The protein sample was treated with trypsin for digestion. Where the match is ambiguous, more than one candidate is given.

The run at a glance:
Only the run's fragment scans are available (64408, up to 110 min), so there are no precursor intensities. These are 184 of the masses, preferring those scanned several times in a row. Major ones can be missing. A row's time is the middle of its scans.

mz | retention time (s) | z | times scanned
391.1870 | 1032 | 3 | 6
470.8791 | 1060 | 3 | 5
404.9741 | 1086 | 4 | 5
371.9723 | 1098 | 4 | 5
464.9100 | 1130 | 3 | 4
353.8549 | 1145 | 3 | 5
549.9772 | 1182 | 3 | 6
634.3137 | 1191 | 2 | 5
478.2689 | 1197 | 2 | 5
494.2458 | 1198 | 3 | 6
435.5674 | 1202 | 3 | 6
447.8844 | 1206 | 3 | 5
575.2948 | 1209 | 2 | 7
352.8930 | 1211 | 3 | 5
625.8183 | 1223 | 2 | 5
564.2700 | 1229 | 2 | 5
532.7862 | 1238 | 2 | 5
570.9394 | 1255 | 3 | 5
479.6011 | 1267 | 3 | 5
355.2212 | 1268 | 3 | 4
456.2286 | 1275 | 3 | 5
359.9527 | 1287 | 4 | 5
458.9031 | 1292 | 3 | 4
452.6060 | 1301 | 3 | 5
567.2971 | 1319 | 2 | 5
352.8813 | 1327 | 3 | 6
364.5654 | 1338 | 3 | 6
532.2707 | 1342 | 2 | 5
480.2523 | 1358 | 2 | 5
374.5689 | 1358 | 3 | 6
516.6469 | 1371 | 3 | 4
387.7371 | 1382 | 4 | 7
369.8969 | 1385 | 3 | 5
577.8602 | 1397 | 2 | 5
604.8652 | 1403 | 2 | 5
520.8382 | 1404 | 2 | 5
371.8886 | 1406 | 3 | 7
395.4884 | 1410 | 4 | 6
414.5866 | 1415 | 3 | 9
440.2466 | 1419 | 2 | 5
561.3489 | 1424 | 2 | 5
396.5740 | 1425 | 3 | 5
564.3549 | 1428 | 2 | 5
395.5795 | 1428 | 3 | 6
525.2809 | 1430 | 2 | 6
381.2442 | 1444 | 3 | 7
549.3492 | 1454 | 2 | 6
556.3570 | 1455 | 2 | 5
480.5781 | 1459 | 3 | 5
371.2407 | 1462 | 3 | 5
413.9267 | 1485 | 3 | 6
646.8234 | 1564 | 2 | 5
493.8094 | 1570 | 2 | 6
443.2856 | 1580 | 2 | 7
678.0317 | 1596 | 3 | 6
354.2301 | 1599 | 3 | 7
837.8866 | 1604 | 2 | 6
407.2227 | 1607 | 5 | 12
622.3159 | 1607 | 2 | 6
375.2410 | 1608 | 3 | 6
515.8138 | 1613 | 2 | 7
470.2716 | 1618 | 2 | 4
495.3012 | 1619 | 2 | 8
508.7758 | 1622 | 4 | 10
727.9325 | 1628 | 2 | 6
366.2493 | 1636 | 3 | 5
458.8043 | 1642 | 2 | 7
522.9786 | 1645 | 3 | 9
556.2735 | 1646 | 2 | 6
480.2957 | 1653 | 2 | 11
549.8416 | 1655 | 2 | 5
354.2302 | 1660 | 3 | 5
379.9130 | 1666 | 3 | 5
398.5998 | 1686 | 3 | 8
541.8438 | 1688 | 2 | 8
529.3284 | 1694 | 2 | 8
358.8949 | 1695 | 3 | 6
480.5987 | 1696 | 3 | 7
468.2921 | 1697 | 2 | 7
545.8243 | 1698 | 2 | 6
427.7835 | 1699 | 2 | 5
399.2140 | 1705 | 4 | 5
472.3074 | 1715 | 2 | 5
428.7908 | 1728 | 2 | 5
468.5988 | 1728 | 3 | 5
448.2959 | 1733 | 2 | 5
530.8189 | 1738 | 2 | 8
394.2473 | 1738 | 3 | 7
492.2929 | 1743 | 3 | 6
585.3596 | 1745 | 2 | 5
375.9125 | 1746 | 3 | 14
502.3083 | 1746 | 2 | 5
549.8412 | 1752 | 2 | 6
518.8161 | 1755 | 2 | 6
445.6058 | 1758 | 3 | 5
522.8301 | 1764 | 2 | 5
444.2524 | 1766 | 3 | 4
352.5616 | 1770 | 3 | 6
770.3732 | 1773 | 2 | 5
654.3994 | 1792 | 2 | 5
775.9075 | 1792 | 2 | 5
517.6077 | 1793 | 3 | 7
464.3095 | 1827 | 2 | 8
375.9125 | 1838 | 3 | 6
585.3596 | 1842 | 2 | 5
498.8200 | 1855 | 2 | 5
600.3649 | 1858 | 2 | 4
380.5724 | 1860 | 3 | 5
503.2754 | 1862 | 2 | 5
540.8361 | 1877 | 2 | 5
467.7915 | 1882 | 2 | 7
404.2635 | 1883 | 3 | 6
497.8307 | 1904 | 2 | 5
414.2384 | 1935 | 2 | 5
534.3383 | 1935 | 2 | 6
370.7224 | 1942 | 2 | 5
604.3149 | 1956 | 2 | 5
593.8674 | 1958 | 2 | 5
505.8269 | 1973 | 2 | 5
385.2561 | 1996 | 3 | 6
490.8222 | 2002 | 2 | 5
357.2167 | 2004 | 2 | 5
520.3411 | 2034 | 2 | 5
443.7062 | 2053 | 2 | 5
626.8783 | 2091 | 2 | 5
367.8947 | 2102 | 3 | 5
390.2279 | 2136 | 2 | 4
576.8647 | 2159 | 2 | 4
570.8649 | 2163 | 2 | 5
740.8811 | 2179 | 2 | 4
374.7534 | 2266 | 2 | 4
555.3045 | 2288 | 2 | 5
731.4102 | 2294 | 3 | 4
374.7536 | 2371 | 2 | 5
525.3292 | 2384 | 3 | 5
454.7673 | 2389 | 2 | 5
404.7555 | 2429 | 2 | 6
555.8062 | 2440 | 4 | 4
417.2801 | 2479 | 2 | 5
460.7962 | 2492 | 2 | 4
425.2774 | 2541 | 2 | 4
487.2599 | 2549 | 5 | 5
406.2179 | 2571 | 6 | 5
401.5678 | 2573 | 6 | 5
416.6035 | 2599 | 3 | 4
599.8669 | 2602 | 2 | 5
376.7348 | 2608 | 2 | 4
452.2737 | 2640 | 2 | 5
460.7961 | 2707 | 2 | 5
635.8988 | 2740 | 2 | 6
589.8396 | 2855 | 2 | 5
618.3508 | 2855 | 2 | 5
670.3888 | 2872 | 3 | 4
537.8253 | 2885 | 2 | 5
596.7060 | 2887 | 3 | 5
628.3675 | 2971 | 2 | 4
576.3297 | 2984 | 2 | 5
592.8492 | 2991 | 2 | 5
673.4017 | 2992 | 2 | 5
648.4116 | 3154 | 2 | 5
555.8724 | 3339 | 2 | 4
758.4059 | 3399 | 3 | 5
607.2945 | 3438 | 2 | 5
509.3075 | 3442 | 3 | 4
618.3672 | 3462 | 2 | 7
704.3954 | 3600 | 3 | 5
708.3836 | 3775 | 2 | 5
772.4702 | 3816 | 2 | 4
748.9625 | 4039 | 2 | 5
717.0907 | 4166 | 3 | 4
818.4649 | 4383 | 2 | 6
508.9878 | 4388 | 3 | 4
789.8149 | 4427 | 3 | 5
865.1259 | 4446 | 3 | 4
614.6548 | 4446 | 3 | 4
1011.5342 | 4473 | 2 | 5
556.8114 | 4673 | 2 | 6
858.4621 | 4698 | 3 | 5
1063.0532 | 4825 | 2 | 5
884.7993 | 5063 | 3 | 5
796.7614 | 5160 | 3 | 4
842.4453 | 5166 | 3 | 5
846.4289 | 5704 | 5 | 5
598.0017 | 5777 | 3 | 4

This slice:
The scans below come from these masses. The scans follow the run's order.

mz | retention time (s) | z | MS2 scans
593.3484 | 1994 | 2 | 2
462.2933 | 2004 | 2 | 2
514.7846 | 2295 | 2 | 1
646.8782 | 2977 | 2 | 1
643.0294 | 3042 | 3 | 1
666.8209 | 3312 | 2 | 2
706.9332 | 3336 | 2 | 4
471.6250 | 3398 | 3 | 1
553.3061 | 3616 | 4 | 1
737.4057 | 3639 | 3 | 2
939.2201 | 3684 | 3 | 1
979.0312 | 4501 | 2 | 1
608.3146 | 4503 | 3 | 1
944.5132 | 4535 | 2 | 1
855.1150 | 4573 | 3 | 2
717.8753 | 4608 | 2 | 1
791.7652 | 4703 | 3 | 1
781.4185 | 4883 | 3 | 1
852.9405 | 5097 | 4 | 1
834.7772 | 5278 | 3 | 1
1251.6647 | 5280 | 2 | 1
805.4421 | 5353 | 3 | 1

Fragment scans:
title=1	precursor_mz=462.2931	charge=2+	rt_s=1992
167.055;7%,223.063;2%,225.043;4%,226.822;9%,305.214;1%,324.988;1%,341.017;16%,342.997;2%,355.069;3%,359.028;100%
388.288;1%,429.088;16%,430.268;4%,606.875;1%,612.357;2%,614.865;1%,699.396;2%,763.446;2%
First choice: none found

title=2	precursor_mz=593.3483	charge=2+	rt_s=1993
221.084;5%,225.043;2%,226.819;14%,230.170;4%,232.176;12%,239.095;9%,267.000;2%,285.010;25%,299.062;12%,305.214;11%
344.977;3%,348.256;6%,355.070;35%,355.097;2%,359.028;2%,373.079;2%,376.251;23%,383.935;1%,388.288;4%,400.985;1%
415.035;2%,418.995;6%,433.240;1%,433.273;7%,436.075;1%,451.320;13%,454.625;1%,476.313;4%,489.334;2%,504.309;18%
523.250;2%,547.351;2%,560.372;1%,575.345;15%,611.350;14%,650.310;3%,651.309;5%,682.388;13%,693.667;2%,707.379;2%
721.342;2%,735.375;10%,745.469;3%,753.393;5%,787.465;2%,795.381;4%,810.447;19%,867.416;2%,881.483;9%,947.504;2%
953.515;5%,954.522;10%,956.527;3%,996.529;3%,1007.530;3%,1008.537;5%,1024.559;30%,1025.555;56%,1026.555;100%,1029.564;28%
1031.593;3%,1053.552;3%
First choice: unidentified

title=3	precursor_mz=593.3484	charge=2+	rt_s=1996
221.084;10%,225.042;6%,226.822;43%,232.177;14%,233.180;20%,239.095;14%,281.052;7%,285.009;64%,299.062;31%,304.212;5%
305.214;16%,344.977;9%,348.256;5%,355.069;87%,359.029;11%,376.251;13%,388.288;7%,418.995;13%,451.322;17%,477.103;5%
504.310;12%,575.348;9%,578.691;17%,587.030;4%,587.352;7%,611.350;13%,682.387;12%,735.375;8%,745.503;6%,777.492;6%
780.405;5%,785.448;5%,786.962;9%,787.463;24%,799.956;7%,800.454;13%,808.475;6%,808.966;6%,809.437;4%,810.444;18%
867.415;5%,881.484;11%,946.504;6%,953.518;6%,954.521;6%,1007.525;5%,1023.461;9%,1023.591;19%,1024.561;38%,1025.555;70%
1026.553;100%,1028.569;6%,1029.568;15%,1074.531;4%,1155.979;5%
First choice: unknown

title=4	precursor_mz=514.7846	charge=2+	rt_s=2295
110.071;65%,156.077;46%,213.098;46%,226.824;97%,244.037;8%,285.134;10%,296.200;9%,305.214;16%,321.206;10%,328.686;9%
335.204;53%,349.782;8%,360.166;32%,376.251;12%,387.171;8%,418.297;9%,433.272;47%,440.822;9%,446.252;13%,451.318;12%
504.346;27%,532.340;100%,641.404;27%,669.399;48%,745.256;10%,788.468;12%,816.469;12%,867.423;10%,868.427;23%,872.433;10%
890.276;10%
First choice: [TMTpro]-AGVHFGH
Confidence in the match: near certain, 99%
Close rivals: none in contention
Fragment ions:
- 110.071: H immonium
- 156.077: y1+
- 213.098: y2+
- 285.134: internal HF
- 305.214: whole tag
- 335.204: b4++
- 360.166: y3+
- 376.251: b1+
- 433.272: b2+
- 504.346: a3+
- 532.340: b3+
- 641.404: a4+
- 669.399: b4+
- 788.468: a5+
- 816.469: b5+

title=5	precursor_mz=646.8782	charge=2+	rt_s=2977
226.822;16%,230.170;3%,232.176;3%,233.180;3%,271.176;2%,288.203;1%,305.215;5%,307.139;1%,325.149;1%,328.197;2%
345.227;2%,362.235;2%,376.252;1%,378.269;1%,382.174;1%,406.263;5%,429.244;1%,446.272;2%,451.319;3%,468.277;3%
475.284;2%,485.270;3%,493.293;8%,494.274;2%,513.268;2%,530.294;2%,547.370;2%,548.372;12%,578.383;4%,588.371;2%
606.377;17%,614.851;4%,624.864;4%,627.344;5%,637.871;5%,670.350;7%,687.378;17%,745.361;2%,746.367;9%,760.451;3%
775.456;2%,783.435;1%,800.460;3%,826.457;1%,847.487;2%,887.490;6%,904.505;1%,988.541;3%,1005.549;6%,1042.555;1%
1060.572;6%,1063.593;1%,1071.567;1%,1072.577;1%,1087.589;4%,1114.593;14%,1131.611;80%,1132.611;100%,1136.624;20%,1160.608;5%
First choice: [TMTpro]-TSLPGSTGLR
Confidence in the match: near certain, 99%
Close rivals: none in contention
Fragment ions:
- 271.176: y2-NH3+
- 288.203: y2+
- 305.215: whole tag
- 328.197: y3-NH3+
- 345.227: y3+
- 378.269: a1+
- 406.263: b1+
- 429.244: y4-NH3+
- 446.272: y4+
- 475.284: b2-H2O+
- 493.293: b2+
- 513.268: internal PGSTGL
- 578.383: a3+
- 588.371: b3-H2O+
- 606.377: b3+
- 637.871: prec-H2O++
- 670.350: y7-NH3+
- 687.378: y7+
- 760.451: b5+
- 783.435: y8-NH3+
- 800.460: y8+
- 847.487: b6+
- 887.490: y9+
- 1005.549: b8+

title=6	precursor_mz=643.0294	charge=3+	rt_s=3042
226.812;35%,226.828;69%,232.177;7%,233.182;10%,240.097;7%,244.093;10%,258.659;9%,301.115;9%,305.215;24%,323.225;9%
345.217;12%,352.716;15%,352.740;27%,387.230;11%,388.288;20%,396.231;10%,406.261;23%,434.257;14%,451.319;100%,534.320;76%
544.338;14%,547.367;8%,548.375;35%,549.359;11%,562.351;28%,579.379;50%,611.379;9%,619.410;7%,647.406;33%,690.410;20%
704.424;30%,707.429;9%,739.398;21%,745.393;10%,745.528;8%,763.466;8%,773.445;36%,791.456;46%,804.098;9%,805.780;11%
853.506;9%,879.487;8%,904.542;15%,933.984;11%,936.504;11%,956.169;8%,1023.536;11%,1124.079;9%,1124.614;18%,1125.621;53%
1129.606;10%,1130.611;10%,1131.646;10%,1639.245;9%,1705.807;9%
First choice: [TMTpro]-TQIGSLSGGN[Deamidated]QQK[TMTpro]
Confidence in the match: very likely, 95%
Close rivals: none in contention
Fragment ions:
- 244.093: internal N[Deamidated]Q
- 301.115: internal GN[Deamidated]Q
- 305.215: whole tag
- 406.261: b1+
- 451.319: y1+
- 534.320: b2+
- 562.351: y2-NH3+
- 579.379: y2+
- 619.410: a3+
- 647.406: b3+
- 690.410: y3-NH3+
- 704.424: b4+
- 707.429: y3+
- 763.466: a5+
- 773.445: b5-H2O+
- 791.456: b5+
- 879.487: y5+
- 904.542: b6+
- 936.504: y6+
- 1023.536: y7+

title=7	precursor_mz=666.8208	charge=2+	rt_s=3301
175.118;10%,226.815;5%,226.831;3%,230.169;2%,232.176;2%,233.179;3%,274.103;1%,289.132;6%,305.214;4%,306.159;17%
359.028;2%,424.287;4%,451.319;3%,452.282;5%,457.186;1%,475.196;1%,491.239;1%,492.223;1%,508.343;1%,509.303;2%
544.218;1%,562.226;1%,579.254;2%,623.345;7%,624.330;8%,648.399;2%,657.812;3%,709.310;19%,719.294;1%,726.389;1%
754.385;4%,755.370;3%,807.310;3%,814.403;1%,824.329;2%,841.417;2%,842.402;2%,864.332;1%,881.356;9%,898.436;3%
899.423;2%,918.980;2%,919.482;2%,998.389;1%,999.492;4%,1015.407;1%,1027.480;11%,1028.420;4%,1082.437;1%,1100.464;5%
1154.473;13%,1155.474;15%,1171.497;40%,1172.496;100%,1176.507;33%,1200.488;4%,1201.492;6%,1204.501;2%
First choice: [TMTpro]-FGNMSGQ[Deamidated]MR
Confidence in the match: very likely, 95%
Close rivals: none in contention
Fragment ions:
- 175.118: y1+
- 274.103: internal SGQ[Deamidated]
- 289.132: y2-NH3+
- 305.214: whole tag
- 306.159: y2+
- 424.287: a1+
- 452.282: b1+
- 475.196: y4-NH3+
- 492.223: y4+
- 509.303: b2+
- 562.226: y5-NH3+
- 579.254: y5+
- 623.345: b3+
- 657.812: prec-H2O++
- 726.389: a4+
- 754.385: b4+
- 807.310: y7-NH3+
- 824.329: y7+
- 841.417: b5+
- 864.332: y8-NH3+
- 881.356: y8+
- 898.436: b6+
- 999.492: a7+
- 1027.480: b7+

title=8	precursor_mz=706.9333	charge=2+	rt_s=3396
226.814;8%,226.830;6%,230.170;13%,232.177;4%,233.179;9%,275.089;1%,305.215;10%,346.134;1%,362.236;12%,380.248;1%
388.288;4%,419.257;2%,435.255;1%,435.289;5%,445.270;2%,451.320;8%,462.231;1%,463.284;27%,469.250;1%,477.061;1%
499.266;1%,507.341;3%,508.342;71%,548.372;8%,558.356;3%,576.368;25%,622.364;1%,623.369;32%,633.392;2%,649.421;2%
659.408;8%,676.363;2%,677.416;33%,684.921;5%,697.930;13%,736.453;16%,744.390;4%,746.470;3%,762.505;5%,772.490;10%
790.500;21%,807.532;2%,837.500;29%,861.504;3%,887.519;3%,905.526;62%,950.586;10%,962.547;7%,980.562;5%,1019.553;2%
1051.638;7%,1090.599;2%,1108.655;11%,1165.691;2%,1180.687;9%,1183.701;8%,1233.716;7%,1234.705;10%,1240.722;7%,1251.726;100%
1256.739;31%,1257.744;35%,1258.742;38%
First choice: [TMTpro]-GTITIN[Deamidated]GK[TMTpro]
Confidence in the match: near certain, 99%
Close rivals: none in contention
Fragment ions:
- 305.215: whole tag
- 362.236: b1+
- 419.257: y5++
- 435.289: a2+
- 445.270: b2-H2O+
- 451.320: y1+
- 463.284: b2+
- 508.342: y2+
- 548.372: a3+
- 558.356: b3-H2O+
- 576.368: b3+
- 623.369: y3+
- 649.421: a4+
- 659.408: b4-H2O+
- 677.416: b4+
- 697.930: prec-H2O++
- 736.453: y4+
- 762.505: a5+
- 772.490: b5-H2O+
- 790.500: b5+
- 837.500: y5+
- 887.519: b6-H2O+
- 905.526: b6+
- 950.586: y6+
- 962.547: b7+
- 1051.638: y7+

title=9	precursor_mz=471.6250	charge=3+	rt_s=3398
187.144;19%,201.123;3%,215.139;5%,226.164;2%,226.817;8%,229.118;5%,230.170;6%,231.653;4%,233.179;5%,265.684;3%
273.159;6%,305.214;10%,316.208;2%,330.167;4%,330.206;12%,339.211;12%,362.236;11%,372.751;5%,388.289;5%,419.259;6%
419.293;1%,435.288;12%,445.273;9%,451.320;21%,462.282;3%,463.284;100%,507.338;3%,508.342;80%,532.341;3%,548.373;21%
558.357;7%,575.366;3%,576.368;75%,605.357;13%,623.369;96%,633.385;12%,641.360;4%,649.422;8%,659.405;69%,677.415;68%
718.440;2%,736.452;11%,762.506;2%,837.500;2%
The same neutral mass as scan 8, in a different charge state and at about the same time. The peaks in common include scan 8's b2+, b3+, b4+, y1+, y2+, y3+, y4+ and y5+.
First choice: [TMTpro]-GTITIN[Deamidated]GK[TMTpro]
Confidence in the match: near certain, 99%
Close rivals: none in contention
Fragment ions:
- 187.144: internal TI-CO
- 201.123: internal IN[Deamidated]-CO
- 215.139: internal TI
- 226.164: y1++
- 229.118: internal IN[Deamidated]
- 305.214: whole tag
- 330.167: internal TIN[Deamidated]
- 362.236: b1+
- 435.288: a2+
- 445.273: b2-H2O+
- 451.320: y1+
- 463.284: b2+
- 508.342: y2+
- 548.373: a3+
- 558.357: b3-H2O+
- 576.368: b3+
- 605.357: y3-H2O+
- 623.369: y3+
- 649.422: a4+
- 659.405: b4-H2O+
- 677.415: b4+
- 718.440: y4-H2O+
- 736.452: y4+
- 837.500: y5+

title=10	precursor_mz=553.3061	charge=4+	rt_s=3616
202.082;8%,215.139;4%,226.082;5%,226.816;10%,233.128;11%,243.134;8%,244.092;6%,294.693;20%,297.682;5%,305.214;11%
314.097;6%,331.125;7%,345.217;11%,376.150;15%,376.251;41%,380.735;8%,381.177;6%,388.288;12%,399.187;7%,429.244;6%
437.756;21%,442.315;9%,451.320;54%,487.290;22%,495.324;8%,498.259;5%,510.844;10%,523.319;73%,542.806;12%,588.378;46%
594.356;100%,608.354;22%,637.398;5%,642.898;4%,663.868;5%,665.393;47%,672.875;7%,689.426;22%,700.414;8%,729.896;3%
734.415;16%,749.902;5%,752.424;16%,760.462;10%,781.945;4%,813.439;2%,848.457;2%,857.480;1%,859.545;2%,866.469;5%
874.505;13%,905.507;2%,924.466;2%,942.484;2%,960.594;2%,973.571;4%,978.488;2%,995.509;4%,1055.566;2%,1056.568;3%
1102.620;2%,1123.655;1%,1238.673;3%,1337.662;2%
First choice: [TMTpro]-AFAASNELEVNATHK[TMTpro]
Confidence in the match: near certain, 99%
Close rivals: none in contention
Fragment ions:
- 202.082: internal SN
- 215.139: internal EL-CO
- 226.082: internal NE-H2O
- 243.134: internal EL
- 244.092: internal NE
- 294.693: y2++
- 305.214: whole tag
- 331.125: internal SNE
- 345.217: y3++
- 376.251: b1+
- 380.735: y4++
- 429.244: y5-NH3++
- 437.756: y5++
- 451.320: y1+
- 487.290: y6++
- 495.324: a2+
- 523.319: b2+
- 542.806: y7-H2O++
- 588.378: y2+
- 594.356: b3+
- 608.354: y8++
- 637.398: a4+
- 663.868: y9-H2O++
- 665.393: b4+
- 672.875: y9++
- 689.426: y3+
- 729.896: y10++
- 734.415: b5-H2O+
- 752.424: b5+
- 760.462: y4+
- 848.457: b6-H2O+
- 857.480: y5-NH3+
- 866.469: b6+
- 874.505: y5+
- 973.571: y6+
- 978.488: b7-NH3+
- 995.509: b7+
- 1102.620: y7+

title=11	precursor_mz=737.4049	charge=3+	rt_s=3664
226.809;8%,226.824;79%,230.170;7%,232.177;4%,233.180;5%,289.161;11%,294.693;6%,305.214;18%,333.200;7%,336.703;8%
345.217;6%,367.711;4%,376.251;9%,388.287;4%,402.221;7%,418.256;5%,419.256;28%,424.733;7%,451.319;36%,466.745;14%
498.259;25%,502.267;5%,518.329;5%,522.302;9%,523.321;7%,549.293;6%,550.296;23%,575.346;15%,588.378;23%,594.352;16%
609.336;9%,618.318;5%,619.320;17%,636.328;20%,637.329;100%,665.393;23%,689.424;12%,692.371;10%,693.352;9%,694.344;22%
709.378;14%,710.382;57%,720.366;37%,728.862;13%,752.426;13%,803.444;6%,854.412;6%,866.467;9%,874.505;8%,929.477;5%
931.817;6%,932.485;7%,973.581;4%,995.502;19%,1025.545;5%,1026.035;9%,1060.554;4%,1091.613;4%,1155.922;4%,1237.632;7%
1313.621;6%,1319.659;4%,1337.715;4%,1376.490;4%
Same neutral mass as scan 10, at another charge. Recurring here: that scan's b7+, y1+, y2+, y2++, y3+, y3++, y5+ and y6+.
First choice: [TMTpro]-AFAASNELEVNATHK[TMTpro]
Confidence in the match: near certain, 99%
Close rivals: none in contention
Fragment ions:
- 294.693: y2++
- 305.214: whole tag
- 336.703: y3-NH3++
- 345.217: y3++
- 376.251: b1+
- 451.319: y1+
- 523.321: b2+
- 588.378: y2+
- 594.352: b3+
- 665.393: b4+
- 689.424: y3+
- 752.426: b5+
- 866.467: b6+
- 874.505: y5+
- 973.581: y6+
- 995.502: b7+
- 1237.632: b9+

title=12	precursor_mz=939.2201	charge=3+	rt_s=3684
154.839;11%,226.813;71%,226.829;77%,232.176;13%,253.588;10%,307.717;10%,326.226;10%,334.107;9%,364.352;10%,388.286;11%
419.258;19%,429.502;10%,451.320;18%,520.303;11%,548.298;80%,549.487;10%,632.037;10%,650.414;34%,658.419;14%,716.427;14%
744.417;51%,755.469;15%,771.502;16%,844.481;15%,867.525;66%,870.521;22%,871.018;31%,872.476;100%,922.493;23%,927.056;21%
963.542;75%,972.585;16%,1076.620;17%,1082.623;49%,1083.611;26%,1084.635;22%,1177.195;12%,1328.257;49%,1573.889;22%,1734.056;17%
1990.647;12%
First choice: [TMTpro]-NEPVQPIPQK[TMTpro]LPTDAQK[TMTpro]
Confidence in the match: near certain, 99%
Close rivals: none in contention
Fragment ions:
- 419.258: b1+
- 451.320: y1+
- 520.303: a2+
- 548.298: b2+
- 650.414: y3+
- 658.419: internal PQK[TMTpro]
- 716.427: a4+
- 744.417: b4+
- 771.502: internal IPQK[TMTpro]
- 844.481: a5+
- 867.525: y10++
- 870.521: b10++
- 871.018: b10++ 13C
- 872.476: b5+
- 927.056: b11++
- 963.542: y6+
- 972.585: y12++
- 1076.620: y7+
- 1082.623: b7+
- 1083.611: b14++
- 1734.056: y10+

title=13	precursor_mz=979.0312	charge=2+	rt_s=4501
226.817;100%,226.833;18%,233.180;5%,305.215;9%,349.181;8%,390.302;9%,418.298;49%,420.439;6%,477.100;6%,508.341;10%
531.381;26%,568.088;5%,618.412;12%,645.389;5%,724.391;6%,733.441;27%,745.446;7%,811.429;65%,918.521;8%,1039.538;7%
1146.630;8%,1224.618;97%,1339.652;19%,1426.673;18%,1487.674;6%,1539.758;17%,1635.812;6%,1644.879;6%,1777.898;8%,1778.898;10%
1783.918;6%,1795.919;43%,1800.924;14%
First choice: [TMTpro]-LISN[Deamidated]GQLDSYVISSR
Confidence in the match: near certain, 99%
Close rivals: none in contention
Fragment ions:
- 305.215: whole tag
- 349.181: y3+
- 390.302: a1+
- 418.298: b1+
- 531.381: b2+
- 618.412: b3+
- 724.391: y6+
- 733.441: b4+
- 811.429: y7+
- 918.521: b6+
- 1039.538: y9+
- 1146.630: b8+
- 1224.618: y11+
- 1339.652: y12+
- 1426.673: y13+
- 1539.758: y14+

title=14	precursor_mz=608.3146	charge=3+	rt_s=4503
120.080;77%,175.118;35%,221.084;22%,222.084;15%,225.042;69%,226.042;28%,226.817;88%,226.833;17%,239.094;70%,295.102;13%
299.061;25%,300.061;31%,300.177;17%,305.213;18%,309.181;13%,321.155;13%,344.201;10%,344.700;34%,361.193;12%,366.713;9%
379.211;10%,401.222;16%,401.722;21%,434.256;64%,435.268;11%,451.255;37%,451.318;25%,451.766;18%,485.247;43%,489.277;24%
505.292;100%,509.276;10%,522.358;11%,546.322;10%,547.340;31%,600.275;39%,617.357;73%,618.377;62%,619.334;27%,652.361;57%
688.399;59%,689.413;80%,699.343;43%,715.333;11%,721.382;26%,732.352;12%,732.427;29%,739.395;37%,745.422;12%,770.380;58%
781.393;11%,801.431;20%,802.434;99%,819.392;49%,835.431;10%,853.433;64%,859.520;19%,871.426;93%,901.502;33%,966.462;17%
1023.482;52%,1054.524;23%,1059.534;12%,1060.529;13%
First choice: [TMTpro]-EAFSNVTAVDFYR
Confidence in the match: near certain, 99%
Close rivals: none in contention
Fragment ions:
- 120.080: F immonium
- 175.118: y1+
- 305.213: whole tag
- 321.155: y2-NH3+
- 434.256: b1+
- 485.247: y3+
- 505.292: b2+
- 600.275: y4+
- 652.361: b3+
- 699.343: y5+
- 721.382: b4-H2O+
- 739.395: b4+
- 770.380: y6+
- 835.431: b5-H2O+
- 853.433: b5+
- 871.426: y7+
Likely interfering peptide: [TMTpro]-ELAALGFSQDNLSR (3+, m/z 609.00): y4+ 489.277, b2+ 547.340, b3+ 618.377, b4+ 689.413, y7+ 819.392, b6+ 859.520, y8+ 966.462, y9+ 1023.482

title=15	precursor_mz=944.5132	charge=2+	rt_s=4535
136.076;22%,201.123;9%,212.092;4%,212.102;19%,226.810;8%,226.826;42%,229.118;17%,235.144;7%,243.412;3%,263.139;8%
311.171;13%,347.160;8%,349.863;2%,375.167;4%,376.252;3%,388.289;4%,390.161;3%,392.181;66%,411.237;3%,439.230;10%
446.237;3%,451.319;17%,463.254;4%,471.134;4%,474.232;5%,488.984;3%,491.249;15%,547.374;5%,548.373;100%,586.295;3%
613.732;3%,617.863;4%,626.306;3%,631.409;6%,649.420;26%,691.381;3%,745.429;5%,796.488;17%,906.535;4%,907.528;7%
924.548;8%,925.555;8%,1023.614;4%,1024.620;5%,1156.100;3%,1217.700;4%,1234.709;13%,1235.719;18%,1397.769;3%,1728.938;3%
First choice: DIYVYPNVQFTPK[TMTpro]
Confidence in the match: near certain, 99%
Close rivals: none in contention
Fragment ions:
- 136.076: Y immonium
- 201.123: a2+
- 212.102: internal PN
- 229.118: b2+
- 235.144: internal YV-CO
- 263.139: internal YV
- 311.171: internal PNV
- 375.167: internal YPN
- 392.181: b3+
- 439.230: internal PNVQ
- 451.319: y1+
- 463.254: a4+
- 474.232: internal VYPN
- 491.249: b4+
- 548.373: y2+
- 586.295: internal PNVQF
- 617.863: y8++
- 631.409: y3-H2O+
- 649.420: y3+
- 796.488: y4+
- 906.535: y5-H2O+
- 924.548: y5+
- 925.555: y5+ 13C
- 1023.614: y6+
- 1024.620: y6+ 13C
- 1234.709: y8+
- 1235.719: y8+ 13C
- 1397.769: y9+

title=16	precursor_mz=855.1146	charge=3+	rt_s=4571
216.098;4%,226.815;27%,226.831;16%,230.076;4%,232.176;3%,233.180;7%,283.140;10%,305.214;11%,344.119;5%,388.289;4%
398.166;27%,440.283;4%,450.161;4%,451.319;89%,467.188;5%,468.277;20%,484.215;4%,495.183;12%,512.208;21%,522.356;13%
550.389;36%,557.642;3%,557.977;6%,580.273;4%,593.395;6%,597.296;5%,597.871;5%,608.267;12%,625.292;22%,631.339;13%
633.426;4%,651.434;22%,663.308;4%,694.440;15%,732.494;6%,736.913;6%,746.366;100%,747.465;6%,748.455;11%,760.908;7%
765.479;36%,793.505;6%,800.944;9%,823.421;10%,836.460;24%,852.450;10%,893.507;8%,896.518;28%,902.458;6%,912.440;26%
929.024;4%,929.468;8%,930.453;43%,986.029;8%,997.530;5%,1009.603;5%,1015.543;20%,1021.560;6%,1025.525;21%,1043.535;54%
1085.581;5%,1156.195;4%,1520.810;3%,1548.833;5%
First choice: [TMTpro]-YYDPSIPANDNLMNTVK[TMTpro]
Confidence in the match: near certain, 99%
Close rivals: none in contention
Fragment ions:
- 216.098: internal NT
- 230.076: internal ND
- 283.140: internal PAN
- 305.214: whole tag
- 344.119: internal NDN
- 398.166: internal PAND
- 440.283: a1+
- 451.319: y1+
- 468.277: b1+
- 512.208: internal PANDN
- 550.389: y2+
- 625.292: internal PANDNL
- 631.339: b2+
- 633.426: y3-H2O+
- 651.434: y3+
- 746.366: b3+
- 747.465: y4-H2O+
- 748.455: y4-NH3+
- 760.908: y11++
- 765.479: y4+
- 852.450: y13-NH3++
- 896.518: y5+
- 902.458: a5+
- 912.440: b5-H2O+
- 930.453: b5+
- 1009.603: y6+
- 1015.543: a6+
- 1025.525: b6-H2O+
- 1043.535: b6+
- 1520.810: y11+

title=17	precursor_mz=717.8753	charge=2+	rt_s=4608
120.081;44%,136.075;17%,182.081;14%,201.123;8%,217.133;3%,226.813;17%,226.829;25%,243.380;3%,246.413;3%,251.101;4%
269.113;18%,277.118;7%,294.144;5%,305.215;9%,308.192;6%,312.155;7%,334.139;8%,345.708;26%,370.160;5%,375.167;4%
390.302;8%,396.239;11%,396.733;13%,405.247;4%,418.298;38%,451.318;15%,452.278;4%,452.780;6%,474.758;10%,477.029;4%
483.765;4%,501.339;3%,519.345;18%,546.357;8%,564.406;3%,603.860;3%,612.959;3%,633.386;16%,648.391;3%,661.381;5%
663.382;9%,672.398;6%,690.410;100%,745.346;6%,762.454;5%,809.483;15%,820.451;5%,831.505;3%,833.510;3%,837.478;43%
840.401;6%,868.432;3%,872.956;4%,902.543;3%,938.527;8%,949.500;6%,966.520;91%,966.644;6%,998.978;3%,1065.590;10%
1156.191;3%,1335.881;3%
First choice: [TMTpro]-LTNGFEVTSY
Confidence in the match: near certain, 99%
Close rivals: none in contention
Fragment ions:
- 120.081: F immonium
- 136.075: Y immonium
- 182.081: y1+
- 201.123: internal VT
- 251.101: y2-H2O+
- 269.113: y2+
- 277.118: internal FE
- 305.215: whole tag
- 334.139: internal GFE
- 370.160: y3+
- 390.302: a1+
- 418.298: b1+
- 501.339: b2-H2O+
- 519.345: b2+
- 633.386: b3+
- 672.398: b4-H2O+
- 690.410: b4+
- 745.346: y6+
- 809.483: a5+
- 820.451: b5-NH3+
- 837.478: b5+
- 938.527: a6+
- 949.500: b6-NH3+
- 966.520: b6+
- 1065.590: b7+

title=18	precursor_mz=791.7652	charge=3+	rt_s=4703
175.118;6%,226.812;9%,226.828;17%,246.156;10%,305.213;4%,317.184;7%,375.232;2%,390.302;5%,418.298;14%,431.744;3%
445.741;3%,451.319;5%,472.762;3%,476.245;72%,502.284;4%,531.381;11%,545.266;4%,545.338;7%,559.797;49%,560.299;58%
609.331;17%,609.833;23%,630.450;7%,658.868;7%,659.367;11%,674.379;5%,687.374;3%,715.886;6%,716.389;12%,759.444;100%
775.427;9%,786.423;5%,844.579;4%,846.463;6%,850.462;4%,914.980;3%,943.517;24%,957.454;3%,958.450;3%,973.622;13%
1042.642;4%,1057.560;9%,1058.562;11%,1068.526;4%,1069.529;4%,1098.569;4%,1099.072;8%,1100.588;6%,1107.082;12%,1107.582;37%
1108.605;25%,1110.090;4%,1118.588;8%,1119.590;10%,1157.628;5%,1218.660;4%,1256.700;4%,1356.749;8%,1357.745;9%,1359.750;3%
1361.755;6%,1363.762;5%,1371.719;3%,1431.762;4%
First choice: [TMTpro]-RGDAWIDVVNPATEAVISR
Confidence in the match: near certain, 99%
Close rivals: none in contention
Fragment ions:
- 175.118: y1+
- 305.213: whole tag
- 317.184: b3++
- 375.232: y3+
- 445.741: b5++
- 502.284: b6++
- 545.338: y5+
- 559.797: b7++
- 560.299: b7++ 13C
- 609.331: b8++
- 609.833: b8++ 13C
- 658.868: b9++
- 659.367: b9++ 13C
- 674.379: y6+
- 687.374: b4-NH3+
- 715.886: b10++
- 775.427: y7+
- 846.463: y8+
- 850.462: b13++
- 914.980: b14++
- 943.517: y9+
- 1057.560: y10+
- 1058.562: y10+ 13C
- 1118.588: b7+
- 1119.590: b7+ 13C

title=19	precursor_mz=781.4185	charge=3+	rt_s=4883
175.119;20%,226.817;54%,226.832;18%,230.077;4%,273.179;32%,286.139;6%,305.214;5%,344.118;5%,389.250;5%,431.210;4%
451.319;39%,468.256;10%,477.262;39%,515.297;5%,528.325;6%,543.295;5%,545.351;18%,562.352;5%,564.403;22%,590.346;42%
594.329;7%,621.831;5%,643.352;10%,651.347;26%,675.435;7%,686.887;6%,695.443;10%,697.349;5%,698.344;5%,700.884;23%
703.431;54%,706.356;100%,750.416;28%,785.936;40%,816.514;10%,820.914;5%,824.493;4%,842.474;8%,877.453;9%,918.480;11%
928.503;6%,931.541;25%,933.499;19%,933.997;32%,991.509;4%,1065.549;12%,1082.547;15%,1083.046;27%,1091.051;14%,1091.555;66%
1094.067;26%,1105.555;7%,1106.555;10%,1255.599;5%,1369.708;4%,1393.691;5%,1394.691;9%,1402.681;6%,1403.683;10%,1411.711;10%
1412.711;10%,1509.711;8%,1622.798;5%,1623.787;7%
First choice: [TMTpro]-GDIIIDGGNTFFQDTIRR
Confidence in the match: very likely, 90%
Close rivals: none in contention
Fragment ions:
- 175.119: y1+
- 230.077: internal DGG
- 273.179: y4++
- 286.139: internal IDG
- 305.214: whole tag
- 344.118: internal DGGN
- 468.256: y7++
- 477.262: b2+
- 528.325: y4-NH3+
- 545.351: y4+
- 562.352: a3+
- 590.346: b3+
- 643.352: y5-NH3+
- 675.435: a4+
- 697.349: y12-H2O++
- 703.431: b4+
- 706.356: y12++
- 816.514: b5+
- 918.480: y7-NH3+
- 931.541: b6+
- 933.499: y16++
- 933.997: y16++ 13C
- 1065.549: y8-NH3+
- 1393.691: y12-H2O+
- 1394.691: y12-NH3+
- 1411.711: y12+
- 1412.711: y12+ 13C
- 1509.711: y13-NH3+
- 1622.798: y14-NH3+
- 1623.787: y14-NH3+ 13C

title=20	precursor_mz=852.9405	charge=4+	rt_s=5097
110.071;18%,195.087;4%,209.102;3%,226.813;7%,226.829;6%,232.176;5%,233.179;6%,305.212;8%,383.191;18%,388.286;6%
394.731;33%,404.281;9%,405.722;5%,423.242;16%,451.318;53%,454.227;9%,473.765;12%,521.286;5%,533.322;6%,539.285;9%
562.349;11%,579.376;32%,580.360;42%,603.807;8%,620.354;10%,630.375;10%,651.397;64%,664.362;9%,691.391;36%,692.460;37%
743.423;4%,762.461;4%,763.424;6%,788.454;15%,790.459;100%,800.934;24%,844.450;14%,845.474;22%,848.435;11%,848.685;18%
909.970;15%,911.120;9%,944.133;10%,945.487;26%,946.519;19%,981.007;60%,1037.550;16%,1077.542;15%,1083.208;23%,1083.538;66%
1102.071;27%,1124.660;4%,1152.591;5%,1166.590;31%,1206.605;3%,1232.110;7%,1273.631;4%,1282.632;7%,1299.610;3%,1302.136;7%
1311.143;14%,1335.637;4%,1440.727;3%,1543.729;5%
First choice: [TMTpro]-VEMVQIVRPEDSMAALEEMTGHAEK[TMTpro]
Confidence in the match: near certain, 99%
Close rivals: none in contention
Fragment ions:
- 110.071: H immonium
- 195.087: internal GH
- 209.102: internal HA
- 305.212: whole tag
- 394.731: y4++
- 404.281: b1+
- 423.242: y5++
- 451.318: y1+
- 473.765: y6++
- 533.322: b2+
- 539.285: y7++
- 562.349: y2-H2O+
- 580.360: y2+
- 603.807: y8++
- 630.375: b8++
- 651.397: y3+
- 664.362: b3+
- 743.423: b10++
- 763.424: b4+
- 788.454: y4+
- 800.934: b11++
- 844.450: b12++
- 845.474: y5+
- 848.435: prec-H2O++++
- 848.685: prec-NH3++++
- 909.970: b13++
- 945.487: b14++
- 946.519: y6+
- 981.007: b15++
- 1037.550: b16++
- 1102.071: b17++
- 1166.590: b18++
- 1206.605: y8+
- 1232.110: b19++
- 1273.631: b20-H2O++
- 1282.632: b20++
- 1302.136: b21-H2O++
- 1311.143: b21++
- 1335.637: y9+
Likely interfering peptide: [TMTpro]-SEVAVPGIDASTFDGIIQK[TMTpro] (3+, m/z 852.48): b2+ 521.286, y2+ 579.376, b3+ 620.354, b4+ 691.391, y3+ 692.460, b5+ 790.459, y7+ 1124.660

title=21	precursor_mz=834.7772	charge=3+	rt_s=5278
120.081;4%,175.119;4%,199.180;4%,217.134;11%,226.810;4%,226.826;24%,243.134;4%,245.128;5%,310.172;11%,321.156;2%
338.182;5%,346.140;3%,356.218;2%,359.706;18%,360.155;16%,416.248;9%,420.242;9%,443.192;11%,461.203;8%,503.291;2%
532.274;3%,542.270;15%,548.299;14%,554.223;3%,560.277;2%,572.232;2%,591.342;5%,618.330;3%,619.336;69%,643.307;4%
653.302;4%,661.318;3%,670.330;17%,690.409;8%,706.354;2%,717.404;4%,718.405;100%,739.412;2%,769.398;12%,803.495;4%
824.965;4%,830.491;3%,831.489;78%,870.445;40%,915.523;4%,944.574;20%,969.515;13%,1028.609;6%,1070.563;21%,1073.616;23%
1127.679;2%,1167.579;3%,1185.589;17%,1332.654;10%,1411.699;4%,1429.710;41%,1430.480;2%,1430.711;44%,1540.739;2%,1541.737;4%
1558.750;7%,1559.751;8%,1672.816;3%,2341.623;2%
First choice: [TMTpro]-DQAVLIEPFDTVTVQGFYR
Confidence in the match: near certain, 99%
Close rivals: none in contention
Fragment ions:
- 120.081: F immonium
- 175.119: y1+
- 217.134: internal PF-CO
- 243.134: internal IE
- 245.128: internal PF
- 321.156: y2-NH3+
- 338.182: y2+
- 356.218: internal LIE
- 360.155: internal PFD
- 420.242: b1+
- 461.203: internal PFDT
- 542.270: y4+
- 548.299: b2+
- 591.342: a3+
- 619.336: b3+
- 653.302: y5-NH3+
- 661.318: internal PFDTVT
- 670.330: y5+
- 690.409: a4+
- 706.354: y12-H2O++
- 718.405: b4+
- 769.398: y6+
- 803.495: a5+
- 831.489: b5+
- 870.445: y7+
- 944.574: b6+
- 969.515: y8+
- 1070.563: y9+
- 1073.616: b7+
- 1167.579: y10-H2O+
- 1185.589: y10+
- 1332.654: y11+
- 1411.699: y12-H2O+
- 1429.710: y12+
- 1430.711: y12+ 13C
- 1540.739: y13-H2O+
- 1541.737: y13-NH3+
- 1558.750: y13+
- 1559.751: y13+ 13C

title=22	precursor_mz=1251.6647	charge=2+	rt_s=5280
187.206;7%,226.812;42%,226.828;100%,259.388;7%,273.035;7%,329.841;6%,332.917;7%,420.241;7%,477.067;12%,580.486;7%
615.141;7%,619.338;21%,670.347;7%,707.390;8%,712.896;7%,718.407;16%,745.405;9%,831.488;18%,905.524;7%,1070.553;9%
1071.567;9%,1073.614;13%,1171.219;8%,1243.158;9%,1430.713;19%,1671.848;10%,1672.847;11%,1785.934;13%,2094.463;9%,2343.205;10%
Same neutral mass as scan 21, in a different charge state and at about the same time. Recurring here: that scan's b1+, b3+, b4+, b5+, b7+ and y9+.
First choice: [TMTpro]-DQAVLIEPFDTVTVQGFYR
Confidence in the match: very likely, 90%
Close rivals: none in contention
Fragment ions:
- 420.241: b1+
- 619.338: b3+
- 718.407: b4+
- 831.488: b5+
- 1070.553: y9+
- 1073.614: b7+
- 1243.158: prec-NH3++
- 1671.848: y14+
- 1672.847: y14+ 13C

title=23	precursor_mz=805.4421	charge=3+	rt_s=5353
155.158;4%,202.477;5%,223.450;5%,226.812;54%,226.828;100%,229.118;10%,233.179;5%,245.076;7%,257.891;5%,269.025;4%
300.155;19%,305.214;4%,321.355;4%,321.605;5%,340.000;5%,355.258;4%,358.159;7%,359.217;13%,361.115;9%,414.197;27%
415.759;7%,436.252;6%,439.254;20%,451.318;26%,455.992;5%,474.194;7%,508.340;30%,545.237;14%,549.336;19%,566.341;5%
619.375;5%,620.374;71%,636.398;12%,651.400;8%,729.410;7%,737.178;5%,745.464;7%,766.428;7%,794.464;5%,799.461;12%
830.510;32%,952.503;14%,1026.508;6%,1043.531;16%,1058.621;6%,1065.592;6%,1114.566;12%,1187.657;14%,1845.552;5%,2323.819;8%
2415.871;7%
First choice: [TMTpro]-MIAPILDEIADEYQGK[TMTpro]
Confidence in the match: near certain, 99%
Close rivals: none in contention
Fragment ions:
- 300.155: internal IAD
- 305.214: whole tag
- 358.159: internal LDE
- 436.252: b1+
- 439.254: internal PILD
- 451.318: y1+
- 508.340: y2+
- 549.336: b2+
- 619.375: y3-NH3+
- 620.374: b3+
- 636.398: y3+
- 799.461: y4+
- 830.510: b5+
- 1026.508: y6-NH3+
- 1043.531: y6+
- 1058.621: b7+
- 1114.566: y7+
- 1187.657: b8+

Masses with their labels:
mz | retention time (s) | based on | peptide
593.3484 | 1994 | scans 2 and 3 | no label
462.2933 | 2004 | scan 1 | no label
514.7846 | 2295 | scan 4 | [TMTpro]-AGVHFGH
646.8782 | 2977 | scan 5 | [TMTpro]-TSLPGSTGLR
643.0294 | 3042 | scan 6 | [TMTpro]-TQIGSLSGGN[Deamidated]QQK[TMTpro]
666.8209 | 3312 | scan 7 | [TMTpro]-FGNMSGQ[Deamidated]MR
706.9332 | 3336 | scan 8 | [TMTpro]-GTITIN[Deamidated]GK[TMTpro]
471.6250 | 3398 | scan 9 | [TMTpro]-GTITIN[Deamidated]GK[TMTpro]
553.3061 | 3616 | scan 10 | [TMTpro]-AFAASNELEVNATHK[TMTpro]
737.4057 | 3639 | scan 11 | [TMTpro]-AFAASNELEVNATHK[TMTpro]
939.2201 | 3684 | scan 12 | [TMTpro]-NEPVQPIPQK[TMTpro]LPTDAQK[TMTpro]
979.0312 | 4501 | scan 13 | [TMTpro]-LISN[Deamidated]GQLDSYVISSR
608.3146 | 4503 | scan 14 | [TMTpro]-EAFSNVTAVDFYR
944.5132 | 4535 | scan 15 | DIYVYPNVQFTPK[TMTpro]
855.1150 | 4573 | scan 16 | [TMTpro]-YYDPSIPANDNLMNTVK[TMTpro]
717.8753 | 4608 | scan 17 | [TMTpro]-LTNGFEVTSY
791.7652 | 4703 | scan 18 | [TMTpro]-RGDAWIDVVNPATEAVISR
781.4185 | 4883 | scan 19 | [TMTpro]-GDIIIDGGNTFFQDTIRR
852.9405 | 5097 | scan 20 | [TMTpro]-VEMVQIVRPEDSMAALEEMTGHAEK[TMTpro]
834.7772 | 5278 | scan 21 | [TMTpro]-DQAVLIEPFDTVTVQGFYR
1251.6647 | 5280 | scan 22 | [TMTpro]-DQAVLIEPFDTVTVQGFYR
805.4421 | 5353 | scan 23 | [TMTpro]-MIAPILDEIADEYQGK[TMTpro]